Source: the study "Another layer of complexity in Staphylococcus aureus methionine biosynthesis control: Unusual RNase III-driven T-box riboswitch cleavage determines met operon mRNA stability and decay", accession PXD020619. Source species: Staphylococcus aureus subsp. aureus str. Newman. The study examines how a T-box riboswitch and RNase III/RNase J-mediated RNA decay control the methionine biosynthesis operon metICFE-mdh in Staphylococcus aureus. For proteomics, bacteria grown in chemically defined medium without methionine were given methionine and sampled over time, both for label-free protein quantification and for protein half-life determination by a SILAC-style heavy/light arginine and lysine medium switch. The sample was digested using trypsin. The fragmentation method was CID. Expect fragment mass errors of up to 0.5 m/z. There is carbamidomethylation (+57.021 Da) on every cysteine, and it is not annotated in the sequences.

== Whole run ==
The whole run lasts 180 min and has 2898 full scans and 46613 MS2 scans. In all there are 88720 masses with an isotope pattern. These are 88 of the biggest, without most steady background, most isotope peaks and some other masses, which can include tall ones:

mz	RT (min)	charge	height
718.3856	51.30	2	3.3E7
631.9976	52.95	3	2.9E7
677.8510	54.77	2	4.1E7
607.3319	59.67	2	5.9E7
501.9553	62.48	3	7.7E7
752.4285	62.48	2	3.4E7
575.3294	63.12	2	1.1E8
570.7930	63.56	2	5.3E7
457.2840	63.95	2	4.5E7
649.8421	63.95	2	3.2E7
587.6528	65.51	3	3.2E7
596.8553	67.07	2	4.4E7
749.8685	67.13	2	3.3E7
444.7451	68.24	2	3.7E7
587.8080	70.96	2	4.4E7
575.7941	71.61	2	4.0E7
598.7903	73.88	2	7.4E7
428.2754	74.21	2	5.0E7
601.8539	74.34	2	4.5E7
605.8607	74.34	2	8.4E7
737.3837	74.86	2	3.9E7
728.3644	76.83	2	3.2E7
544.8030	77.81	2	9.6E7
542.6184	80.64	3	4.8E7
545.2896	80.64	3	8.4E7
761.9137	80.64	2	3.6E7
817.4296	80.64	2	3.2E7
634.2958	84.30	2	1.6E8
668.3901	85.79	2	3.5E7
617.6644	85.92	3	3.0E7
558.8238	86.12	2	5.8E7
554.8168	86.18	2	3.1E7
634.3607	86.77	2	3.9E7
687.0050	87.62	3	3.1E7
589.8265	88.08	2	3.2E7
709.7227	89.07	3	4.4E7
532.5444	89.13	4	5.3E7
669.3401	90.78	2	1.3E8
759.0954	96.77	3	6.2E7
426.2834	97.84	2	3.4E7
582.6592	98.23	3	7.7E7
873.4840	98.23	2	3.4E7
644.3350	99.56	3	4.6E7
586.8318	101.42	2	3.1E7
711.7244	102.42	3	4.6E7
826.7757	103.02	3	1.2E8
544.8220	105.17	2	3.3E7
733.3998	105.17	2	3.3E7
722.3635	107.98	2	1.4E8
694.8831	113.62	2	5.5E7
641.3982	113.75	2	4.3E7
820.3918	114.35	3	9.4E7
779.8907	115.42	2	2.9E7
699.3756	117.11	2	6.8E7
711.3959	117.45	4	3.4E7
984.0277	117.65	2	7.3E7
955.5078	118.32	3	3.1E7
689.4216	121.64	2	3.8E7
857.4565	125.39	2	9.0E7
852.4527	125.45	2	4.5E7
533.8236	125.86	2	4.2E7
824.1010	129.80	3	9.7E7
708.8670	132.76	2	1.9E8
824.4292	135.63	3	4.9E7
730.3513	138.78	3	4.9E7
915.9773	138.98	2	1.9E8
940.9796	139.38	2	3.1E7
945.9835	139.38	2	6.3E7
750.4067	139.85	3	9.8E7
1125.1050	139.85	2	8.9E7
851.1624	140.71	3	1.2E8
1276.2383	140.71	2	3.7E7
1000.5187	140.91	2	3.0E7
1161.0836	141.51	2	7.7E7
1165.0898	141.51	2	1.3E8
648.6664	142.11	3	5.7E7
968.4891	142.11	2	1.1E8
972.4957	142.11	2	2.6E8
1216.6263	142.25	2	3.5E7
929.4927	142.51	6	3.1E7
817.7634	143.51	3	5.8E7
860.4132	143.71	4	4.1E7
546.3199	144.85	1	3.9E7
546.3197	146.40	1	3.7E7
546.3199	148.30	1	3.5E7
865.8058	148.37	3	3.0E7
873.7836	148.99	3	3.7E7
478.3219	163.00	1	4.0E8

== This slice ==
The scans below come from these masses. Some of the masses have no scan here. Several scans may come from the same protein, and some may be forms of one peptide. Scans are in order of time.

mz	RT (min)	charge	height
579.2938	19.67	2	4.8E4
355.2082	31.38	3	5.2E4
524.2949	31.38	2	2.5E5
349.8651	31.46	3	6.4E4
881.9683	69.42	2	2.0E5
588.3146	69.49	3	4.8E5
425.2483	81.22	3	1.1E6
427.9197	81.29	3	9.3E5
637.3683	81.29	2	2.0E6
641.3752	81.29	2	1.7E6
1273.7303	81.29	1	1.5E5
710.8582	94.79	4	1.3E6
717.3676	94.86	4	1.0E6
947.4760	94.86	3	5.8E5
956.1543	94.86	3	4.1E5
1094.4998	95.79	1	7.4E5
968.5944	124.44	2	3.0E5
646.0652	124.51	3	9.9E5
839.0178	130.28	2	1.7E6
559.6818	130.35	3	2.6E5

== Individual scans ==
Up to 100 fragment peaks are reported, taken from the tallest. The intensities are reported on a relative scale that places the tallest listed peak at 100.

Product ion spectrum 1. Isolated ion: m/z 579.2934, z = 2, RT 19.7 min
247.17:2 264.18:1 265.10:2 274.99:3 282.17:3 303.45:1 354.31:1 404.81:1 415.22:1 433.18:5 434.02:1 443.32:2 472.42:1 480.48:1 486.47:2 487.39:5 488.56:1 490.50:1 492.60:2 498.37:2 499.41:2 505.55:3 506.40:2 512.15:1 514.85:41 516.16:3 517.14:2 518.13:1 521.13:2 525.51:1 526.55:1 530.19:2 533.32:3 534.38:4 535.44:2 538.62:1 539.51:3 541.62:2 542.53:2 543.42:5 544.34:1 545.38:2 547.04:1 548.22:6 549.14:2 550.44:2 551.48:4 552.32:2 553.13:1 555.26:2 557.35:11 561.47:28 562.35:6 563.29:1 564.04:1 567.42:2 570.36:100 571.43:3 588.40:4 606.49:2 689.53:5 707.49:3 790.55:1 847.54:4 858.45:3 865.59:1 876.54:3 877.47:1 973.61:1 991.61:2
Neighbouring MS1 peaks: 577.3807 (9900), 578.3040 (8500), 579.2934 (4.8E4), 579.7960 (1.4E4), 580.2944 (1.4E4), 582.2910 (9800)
Interpretation: EYGTTTGR(+10.01)PR(+10.01) (99%)
Protein: Adenylosuccinate synthetase (purA, P65884)
Ions assigned:
mz,ion
282.17,y2
505.55,y4
606.49,y5
707.49,y6
514.85,y9++
876.54,b8
588.40,y5-H2O
689.53,y6-H2O
847.54,y8-H2O
534.38,b5-H2O
858.45,b8-H2O
570.36,prec-H2O++
535.44,b5-H2O isotope
877.47,b8 isotope

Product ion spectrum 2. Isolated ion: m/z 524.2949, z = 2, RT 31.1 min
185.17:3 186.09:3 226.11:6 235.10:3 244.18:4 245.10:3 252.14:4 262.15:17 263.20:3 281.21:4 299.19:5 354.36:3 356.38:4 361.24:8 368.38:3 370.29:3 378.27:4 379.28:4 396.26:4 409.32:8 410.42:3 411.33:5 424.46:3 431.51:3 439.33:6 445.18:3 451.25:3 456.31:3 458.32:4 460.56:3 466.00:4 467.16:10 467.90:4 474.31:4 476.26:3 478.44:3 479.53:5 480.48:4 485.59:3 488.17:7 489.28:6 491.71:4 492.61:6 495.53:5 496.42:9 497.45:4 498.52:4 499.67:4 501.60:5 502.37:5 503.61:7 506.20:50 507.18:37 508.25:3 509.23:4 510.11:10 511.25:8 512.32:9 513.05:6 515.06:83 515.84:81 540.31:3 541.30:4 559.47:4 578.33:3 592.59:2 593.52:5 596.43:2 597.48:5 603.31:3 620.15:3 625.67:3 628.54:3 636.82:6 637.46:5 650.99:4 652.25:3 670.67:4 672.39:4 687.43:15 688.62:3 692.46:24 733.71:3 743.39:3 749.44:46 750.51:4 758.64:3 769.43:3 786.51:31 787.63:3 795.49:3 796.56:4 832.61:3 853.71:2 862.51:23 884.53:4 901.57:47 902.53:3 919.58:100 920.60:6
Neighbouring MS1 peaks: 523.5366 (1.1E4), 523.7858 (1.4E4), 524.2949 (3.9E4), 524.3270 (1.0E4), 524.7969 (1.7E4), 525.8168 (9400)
Interpretation: KGIGPAYVDK (99%)
Protein: Adenylosuccinate synthetase (purA, P65884)
Ions assigned:
mz,ion
262.15,y2
361.24,y3
692.46,y6
749.44,y7
862.51,y8
919.58,y9
186.09,b2
299.19,b3
356.38,b4
687.43,b7
786.51,b8
901.57,b9
244.18,y2-H2O
578.33,y5-NH3
281.21,b3-H2O
769.43,b8-NH3
884.53,b9-NH3
496.42,a6
515.06,prec-H2O++
688.62,b7 isotope
750.51,y7 isotope
787.63,b8 isotope
920.60,y9 isotope

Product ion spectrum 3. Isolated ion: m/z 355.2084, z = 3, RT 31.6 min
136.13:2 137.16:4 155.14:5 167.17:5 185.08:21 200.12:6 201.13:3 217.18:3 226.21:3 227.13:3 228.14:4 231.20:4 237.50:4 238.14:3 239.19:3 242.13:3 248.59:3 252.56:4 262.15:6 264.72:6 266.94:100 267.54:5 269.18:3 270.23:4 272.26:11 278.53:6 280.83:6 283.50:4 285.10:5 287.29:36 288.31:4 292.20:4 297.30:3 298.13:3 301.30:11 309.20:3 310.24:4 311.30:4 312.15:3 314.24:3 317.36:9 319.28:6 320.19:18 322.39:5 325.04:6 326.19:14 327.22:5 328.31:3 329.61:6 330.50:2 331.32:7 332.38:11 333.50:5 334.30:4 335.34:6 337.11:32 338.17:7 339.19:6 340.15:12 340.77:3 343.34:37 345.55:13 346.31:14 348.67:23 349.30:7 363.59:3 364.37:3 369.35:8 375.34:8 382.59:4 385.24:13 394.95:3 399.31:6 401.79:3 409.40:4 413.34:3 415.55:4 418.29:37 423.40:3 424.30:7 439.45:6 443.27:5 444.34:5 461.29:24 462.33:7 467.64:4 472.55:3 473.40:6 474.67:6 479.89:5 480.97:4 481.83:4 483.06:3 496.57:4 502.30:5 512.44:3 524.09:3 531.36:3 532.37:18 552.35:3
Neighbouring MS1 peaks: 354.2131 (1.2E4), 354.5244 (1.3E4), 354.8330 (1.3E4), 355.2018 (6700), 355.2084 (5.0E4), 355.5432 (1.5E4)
Interpretation: K(+8.01)GIGPAYVDK(+8.01) (75%)
Protein: Adenylosuccinate synthetase (purA, P65884), if the peptide is right
Ions assigned:
mz,ion
155.14,y1
270.23,y2
185.08,y3++
461.29,b5
266.94,b6++
348.67,b7++
346.31,b4-H2O
532.37,y4 or b6
462.33,b5 isotope

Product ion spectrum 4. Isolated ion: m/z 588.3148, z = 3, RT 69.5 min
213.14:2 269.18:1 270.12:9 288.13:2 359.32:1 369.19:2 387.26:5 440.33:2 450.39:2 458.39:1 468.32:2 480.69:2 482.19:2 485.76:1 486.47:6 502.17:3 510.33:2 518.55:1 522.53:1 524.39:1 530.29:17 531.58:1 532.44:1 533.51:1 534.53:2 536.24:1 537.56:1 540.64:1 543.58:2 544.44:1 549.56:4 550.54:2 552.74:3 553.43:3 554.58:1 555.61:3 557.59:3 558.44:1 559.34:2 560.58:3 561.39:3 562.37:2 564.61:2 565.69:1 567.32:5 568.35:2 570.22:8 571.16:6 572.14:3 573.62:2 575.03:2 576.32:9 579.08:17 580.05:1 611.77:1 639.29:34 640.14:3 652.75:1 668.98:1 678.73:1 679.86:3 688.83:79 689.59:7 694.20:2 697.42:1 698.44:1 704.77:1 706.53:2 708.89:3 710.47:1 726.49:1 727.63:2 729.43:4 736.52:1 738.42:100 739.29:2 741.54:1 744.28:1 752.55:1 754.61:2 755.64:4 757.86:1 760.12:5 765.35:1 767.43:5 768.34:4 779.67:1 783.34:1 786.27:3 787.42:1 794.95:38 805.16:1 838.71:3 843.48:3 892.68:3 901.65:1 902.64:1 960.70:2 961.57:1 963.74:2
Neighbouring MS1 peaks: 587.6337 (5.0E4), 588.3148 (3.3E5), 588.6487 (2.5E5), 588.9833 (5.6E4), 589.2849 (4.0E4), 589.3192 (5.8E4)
Interpretation: SSIVVVGTQWGDEGK(+8.01)GK(+8.01) (99%)
Protein: Adenylosuccinate synthetase (purA, P65884)
Ions assigned:
mz,ion
534.53,y5
706.53,y7
892.68,y8
561.39,y10++
639.29,y12++
688.83,y13++
738.42,y14++
794.95,y15++
838.71,y16++
486.47,b5
270.12,b3-H2O

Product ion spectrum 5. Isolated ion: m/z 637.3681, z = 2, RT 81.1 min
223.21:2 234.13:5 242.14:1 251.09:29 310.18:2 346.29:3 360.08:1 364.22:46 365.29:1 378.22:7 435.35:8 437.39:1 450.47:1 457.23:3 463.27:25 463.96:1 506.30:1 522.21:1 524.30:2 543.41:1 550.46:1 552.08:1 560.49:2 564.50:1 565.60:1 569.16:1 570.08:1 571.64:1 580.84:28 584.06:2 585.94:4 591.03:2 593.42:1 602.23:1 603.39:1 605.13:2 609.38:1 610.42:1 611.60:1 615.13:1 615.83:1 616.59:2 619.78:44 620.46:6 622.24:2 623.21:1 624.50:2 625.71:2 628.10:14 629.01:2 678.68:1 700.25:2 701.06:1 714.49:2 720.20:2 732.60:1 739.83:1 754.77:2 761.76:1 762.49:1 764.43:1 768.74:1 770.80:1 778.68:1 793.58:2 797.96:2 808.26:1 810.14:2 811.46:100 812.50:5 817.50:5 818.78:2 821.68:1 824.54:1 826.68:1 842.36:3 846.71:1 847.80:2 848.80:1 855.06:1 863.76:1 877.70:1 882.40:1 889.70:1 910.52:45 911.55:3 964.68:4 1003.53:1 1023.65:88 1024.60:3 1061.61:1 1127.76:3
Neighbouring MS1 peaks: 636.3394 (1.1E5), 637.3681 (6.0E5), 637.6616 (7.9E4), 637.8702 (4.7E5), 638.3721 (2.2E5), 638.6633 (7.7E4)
Interpretation: LHLVPSGIFYK (99%)
Protein: Adenylosuccinate synthetase (purA, P65884)
Ions assigned:
mz,ion
457.23,y3
811.46,y7
910.52,y8
1023.65,y9
580.84,y10++
251.09,b2
364.22,b3
463.27,b4
817.50,b8
964.68,b9
1127.76,b10
793.58,y7-H2O
234.13,b2-NH3
346.29,b3-H2O
435.35,a4
628.10,prec-H2O++
365.29,b3 isotope
812.50,y7 isotope
911.55,y8 isotope
1024.60,y9 isotope

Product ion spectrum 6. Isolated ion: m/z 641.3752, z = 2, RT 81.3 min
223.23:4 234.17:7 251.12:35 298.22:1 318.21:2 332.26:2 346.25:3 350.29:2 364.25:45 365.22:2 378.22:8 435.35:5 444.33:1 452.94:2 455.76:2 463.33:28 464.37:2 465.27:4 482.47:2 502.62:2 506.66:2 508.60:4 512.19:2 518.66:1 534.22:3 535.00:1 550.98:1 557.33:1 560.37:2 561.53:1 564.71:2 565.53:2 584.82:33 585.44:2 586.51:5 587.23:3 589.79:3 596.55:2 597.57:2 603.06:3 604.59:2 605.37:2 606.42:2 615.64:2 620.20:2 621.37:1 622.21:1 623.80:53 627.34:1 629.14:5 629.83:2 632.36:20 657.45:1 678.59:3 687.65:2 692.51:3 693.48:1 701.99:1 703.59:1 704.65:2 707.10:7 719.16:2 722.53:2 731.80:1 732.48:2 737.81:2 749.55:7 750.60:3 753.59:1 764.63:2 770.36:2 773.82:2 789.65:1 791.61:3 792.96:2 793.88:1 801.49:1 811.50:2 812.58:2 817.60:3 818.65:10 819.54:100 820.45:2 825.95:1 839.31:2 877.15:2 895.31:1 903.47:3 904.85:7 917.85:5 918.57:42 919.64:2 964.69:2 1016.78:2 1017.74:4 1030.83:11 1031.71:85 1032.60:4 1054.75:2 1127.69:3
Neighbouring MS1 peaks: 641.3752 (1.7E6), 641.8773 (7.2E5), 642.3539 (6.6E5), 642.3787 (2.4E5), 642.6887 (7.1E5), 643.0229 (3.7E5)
Compared with scan 5, the neutral mass is about 8.01 Da heavier. Recurring here: scan 5's b2, b3, b4, b8, b9 and b10. Moved by the same mass, divided by the ion's charge: that scan's y3 to 465.27, y7 to 819.54, y8 to 918.57, y9 to 1031.71, y10++ to 584.82.
Interpretation: LHLVPSGIFYK(+8.01) (99%)
Protein: Adenylosuccinate synthetase (purA, P65884)
Ions assigned:
mz,ion
318.21,y2
465.27,y3
722.53,y6
819.54,y7
918.57,y8
1031.71,y9
584.82,y10++
251.12,b2
364.25,b3
463.33,b4
817.60,b8
964.69,b9
1127.69,b10
346.25,b3-H2O
223.23,a2
435.35,a4
632.36,prec-H2O++
365.22,b3 isotope
464.37,b4 isotope
820.45,y7 isotope
919.64,y8 isotope
1032.60,y9 isotope

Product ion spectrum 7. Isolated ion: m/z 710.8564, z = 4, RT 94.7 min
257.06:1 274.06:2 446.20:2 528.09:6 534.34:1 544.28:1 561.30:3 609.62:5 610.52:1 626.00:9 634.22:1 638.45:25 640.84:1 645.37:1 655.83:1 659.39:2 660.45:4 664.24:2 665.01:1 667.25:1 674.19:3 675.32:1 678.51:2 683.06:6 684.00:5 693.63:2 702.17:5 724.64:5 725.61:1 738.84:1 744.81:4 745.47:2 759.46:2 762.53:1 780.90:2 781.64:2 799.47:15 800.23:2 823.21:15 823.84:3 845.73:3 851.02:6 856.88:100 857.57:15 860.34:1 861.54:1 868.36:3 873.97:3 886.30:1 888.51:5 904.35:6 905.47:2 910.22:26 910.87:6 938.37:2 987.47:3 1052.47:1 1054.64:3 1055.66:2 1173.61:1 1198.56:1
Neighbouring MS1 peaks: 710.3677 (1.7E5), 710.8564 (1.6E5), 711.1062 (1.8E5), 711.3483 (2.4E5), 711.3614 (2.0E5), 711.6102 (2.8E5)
Interpretation: ICTAYELDGKEITEYPANLDQLKR (99%)
Protein: Adenylosuccinate synthetase (purA, P65884)
Ions assigned:
mz,ion
1054.64,y9
528.09,y9++
724.64,y12++
845.73,y14++
626.00,y16+++
664.24,y17+++
799.47,y20+++
856.88,y22+++
274.06,b2
823.21,y21+++ or a7
1055.66,y9 isotope

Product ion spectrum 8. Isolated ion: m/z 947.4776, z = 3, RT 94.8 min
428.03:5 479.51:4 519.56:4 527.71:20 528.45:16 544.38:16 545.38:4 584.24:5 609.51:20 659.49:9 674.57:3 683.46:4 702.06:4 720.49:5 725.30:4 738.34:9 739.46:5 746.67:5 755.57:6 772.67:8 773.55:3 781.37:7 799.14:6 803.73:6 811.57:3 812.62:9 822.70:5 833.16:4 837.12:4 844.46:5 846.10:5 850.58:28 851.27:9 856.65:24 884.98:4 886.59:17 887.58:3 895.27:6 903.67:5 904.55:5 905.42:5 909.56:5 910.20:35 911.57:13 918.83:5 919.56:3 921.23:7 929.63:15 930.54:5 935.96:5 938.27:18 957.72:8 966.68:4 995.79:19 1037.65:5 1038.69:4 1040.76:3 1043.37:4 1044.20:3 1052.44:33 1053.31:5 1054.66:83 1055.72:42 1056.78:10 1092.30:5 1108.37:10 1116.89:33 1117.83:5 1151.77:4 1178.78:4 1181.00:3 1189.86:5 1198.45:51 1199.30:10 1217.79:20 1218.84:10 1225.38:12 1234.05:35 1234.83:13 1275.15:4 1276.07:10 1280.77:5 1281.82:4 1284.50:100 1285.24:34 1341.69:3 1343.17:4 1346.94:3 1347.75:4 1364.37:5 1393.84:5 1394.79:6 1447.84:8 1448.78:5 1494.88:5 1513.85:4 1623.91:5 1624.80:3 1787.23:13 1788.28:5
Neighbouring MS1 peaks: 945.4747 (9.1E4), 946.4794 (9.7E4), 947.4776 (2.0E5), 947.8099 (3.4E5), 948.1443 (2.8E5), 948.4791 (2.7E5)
Interpretation: ICTAYELDGKEITEYPANLDQLKR (99%)
Protein: Adenylosuccinate synthetase (purA, P65884)
Ions assigned:
mz,ion
544.38,y4
659.49,y5
886.59,y7
957.72,y8
1054.66,y9
1217.79,y10
1346.94,y11
1447.84,y12
909.56,y15++
938.27,y16++
995.79,y17++
1052.44,y18++
1116.89,y19++
1198.45,y20++
1234.05,y21++
1284.50,y22++
856.65,y22+++
1364.37,y23++
738.34,b6
966.68,b8
1151.77,b10
1280.77,b11
1393.84,b12
1494.88,b13
1623.91,b14
812.62,b14++
755.57,y6-NH3
1037.65,y9-NH3
720.49,b6-H2O
609.51,b5 or y10++
545.38,y4 isotope
739.46,b6 isotope
887.58,y7 isotope
1055.72,y9 isotope
1218.84,y10 isotope
1281.82,b11 isotope
1448.78,y12 isotope
1624.80,b14 isotope

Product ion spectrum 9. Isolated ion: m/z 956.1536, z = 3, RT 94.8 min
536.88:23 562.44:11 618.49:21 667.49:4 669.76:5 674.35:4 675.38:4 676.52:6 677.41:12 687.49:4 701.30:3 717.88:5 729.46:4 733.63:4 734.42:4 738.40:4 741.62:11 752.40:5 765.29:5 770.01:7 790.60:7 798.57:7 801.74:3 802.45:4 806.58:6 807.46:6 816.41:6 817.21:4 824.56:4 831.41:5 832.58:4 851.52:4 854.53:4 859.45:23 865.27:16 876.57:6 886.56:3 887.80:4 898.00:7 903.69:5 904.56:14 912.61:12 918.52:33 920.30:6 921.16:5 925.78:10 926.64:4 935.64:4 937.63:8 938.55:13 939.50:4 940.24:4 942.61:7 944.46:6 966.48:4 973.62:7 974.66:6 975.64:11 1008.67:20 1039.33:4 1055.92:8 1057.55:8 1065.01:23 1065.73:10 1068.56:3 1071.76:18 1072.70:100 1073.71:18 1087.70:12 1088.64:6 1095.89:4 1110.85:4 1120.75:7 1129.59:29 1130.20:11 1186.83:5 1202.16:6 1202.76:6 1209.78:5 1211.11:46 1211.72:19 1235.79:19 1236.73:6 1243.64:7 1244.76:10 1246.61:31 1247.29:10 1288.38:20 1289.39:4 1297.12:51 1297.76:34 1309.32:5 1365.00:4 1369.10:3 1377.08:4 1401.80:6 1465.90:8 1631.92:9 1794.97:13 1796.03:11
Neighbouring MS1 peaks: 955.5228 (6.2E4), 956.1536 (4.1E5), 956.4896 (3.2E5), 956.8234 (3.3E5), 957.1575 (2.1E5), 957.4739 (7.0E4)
Against scan 8, the neutral mass is about 26.03 Da heavier. Recurring here: that scan's b6 and b8. Shifted by that mass, divided by the ion's charge: that scan's y17++ to 1008.67, y18++ to 1065.01, y19++ to 1129.59, y20++ to 1211.11, y21++ to 1246.61.
Interpretation: ICTAYELDGK(+8.01)EITEYPANLDQLK(+8.01)R(+10.01) (99%)
Protein: Adenylosuccinate synthetase (purA, P65884)
Ions assigned:
mz,ion
562.44,y4
677.41,y5
790.60,y6
904.56,y7
975.64,y8
1072.70,y9
536.88,y9++
1235.79,y10
618.49,y10++
1465.90,y12
733.63,y12++
854.53,y14++
1008.67,y17++
1065.01,y18++
1129.59,y19++
1211.11,y20++
1246.61,y21++
1297.12,y22++
865.27,y22+++
918.52,y23+++
738.40,b6
851.52,b7
966.48,b8
1401.80,b12
1631.92,b14
816.41,b14++
1794.97,b15
898.00,b15++
886.56,y7-H2O
1288.38,y22-H2O++
937.63,b16-H2O++
1073.71,y9 isotope
1236.73,y10 isotope
1796.03,b15 isotope

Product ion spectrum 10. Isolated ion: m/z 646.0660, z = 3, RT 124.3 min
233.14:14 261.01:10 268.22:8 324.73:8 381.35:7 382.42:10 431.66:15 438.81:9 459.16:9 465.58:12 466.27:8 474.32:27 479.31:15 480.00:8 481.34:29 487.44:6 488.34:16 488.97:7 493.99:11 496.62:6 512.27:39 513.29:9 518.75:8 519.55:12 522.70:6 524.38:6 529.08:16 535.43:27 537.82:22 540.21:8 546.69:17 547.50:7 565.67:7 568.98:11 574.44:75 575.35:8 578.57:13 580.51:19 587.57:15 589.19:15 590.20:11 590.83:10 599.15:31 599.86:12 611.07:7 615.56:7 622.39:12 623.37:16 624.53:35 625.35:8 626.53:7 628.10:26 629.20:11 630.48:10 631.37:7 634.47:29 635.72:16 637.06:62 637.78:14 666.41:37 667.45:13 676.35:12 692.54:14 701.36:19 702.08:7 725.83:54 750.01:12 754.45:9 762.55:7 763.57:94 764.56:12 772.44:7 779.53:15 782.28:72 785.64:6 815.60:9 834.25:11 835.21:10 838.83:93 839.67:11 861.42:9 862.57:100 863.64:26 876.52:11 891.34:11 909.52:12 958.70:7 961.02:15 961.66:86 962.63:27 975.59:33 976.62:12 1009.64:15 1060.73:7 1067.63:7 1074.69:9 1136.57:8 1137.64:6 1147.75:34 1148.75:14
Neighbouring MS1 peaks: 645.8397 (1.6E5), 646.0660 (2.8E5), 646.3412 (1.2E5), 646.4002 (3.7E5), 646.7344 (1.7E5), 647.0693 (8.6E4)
Interpretation: DK(+8.01)LAVIGNGVVVDPVALLK(+8.01) (99%)
Protein: Adenylosuccinate synthetase (purA, P65884)
Ions assigned:
mz,ion
268.22,y2
381.35,y3
763.57,y7
382.42,y7++
862.57,y8
961.66,y9
481.34,y9++
1060.73,y10
535.43,b5
876.52,b9
438.81,b9++
975.59,b10
488.34,b10++
1074.69,b11
537.82,b11++
587.57,b12++
578.57,b12-H2O++
630.48,b6-H2O or y6-H2O
764.56,y7 isotope
863.64,y8 isotope
962.63,y9 isotope
976.62,b10 isotope

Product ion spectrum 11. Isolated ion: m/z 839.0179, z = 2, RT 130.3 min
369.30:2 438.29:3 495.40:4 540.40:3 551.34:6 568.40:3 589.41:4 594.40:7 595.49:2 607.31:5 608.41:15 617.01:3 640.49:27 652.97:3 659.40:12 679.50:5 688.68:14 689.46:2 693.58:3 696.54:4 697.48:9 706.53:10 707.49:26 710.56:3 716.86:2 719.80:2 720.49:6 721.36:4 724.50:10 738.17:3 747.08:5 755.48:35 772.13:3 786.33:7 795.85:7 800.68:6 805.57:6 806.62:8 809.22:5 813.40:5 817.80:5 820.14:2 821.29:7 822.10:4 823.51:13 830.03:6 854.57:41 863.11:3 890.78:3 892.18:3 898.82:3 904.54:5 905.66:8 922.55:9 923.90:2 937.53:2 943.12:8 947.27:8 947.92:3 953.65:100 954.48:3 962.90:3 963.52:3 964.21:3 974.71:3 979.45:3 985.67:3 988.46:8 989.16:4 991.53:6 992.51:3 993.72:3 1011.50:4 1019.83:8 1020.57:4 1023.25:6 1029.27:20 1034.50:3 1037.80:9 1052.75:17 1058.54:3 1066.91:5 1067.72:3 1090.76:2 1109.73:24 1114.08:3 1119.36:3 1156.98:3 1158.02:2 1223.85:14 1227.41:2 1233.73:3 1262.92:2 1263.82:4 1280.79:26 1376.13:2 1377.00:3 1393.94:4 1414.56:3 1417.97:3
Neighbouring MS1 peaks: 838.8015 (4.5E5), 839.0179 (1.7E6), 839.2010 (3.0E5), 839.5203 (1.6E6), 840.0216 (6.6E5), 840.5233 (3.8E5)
Interpretation: LAVIGNGVVVDPVALLK (99%)
Protein: Adenylosuccinate synthetase (purA, P65884)
Ions assigned:
mz,ion
640.49,y6
755.48,y7
854.57,y8
953.65,y9
1052.75,y10
1109.73,y11
1223.85,y12
1280.79,y13
1393.94,y14
697.48,y14++
568.40,b6
724.50,b8
823.51,b9
922.55,b10
1233.73,b13
1417.97,b15
688.68,y14-H2O++
551.34,b6-NH3
607.31,b7-H2O
608.41,b7-NH3
706.53,b8-H2O
707.49,b8-NH3
805.57,b9-H2O
806.62,b9-NH3
904.54,b10-H2O
905.66,b10-NH3
1020.57,b11-NH3
369.30,a4
540.40,a6
954.48,y9 isotope

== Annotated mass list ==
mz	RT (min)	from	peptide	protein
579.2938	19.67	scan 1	EYGTTTGR(+10.01)PR(+10.01)	purA
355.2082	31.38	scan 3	K(+8.01)GIGPAYVDK(+8.01) (uncertain)	purA, if the peptide is right
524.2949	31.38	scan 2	KGIGPAYVDK	purA
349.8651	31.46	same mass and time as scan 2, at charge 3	KGIGPAYVDK	purA
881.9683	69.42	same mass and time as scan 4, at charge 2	SSIVVVGTQWGDEGK(+8.01)GK(+8.01)	purA
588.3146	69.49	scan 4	SSIVVVGTQWGDEGK(+8.01)GK(+8.01)	purA
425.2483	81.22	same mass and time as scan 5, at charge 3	LHLVPSGIFYK	purA
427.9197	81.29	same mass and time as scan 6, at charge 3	LHLVPSGIFYK(+8.01)	purA
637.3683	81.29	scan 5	LHLVPSGIFYK	purA
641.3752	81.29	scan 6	LHLVPSGIFYK(+8.01)	purA
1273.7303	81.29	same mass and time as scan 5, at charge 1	LHLVPSGIFYK	purA
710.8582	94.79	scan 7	ICTAYELDGKEITEYPANLDQLKR	purA
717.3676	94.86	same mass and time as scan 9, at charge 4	ICTAYELDGK(+8.01)EITEYPANLDQLK(+8.01)R(+10.01)	purA
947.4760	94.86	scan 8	ICTAYELDGKEITEYPANLDQLKR	purA
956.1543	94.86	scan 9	ICTAYELDGK(+8.01)EITEYPANLDQLK(+8.01)R(+10.01)	purA
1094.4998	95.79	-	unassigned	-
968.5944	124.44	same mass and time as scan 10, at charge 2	DK(+8.01)LAVIGNGVVVDPVALLK(+8.01)	purA
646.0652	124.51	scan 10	DK(+8.01)LAVIGNGVVVDPVALLK(+8.01)	purA
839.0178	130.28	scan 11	LAVIGNGVVVDPVALLK	purA
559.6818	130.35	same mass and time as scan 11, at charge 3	LAVIGNGVVVDPVALLK	purA

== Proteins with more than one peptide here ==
- Scans 1, 2, 4, 5, 6, 7, 8, 9, 10 and 11: 7 peptides of Adenylosuccinate synthetase (purA, P65884). These scans cover residues 2-18, 52-81, 130-139, 295-304 and 342-365 of its 427 residues. Scan 3 may belong here too.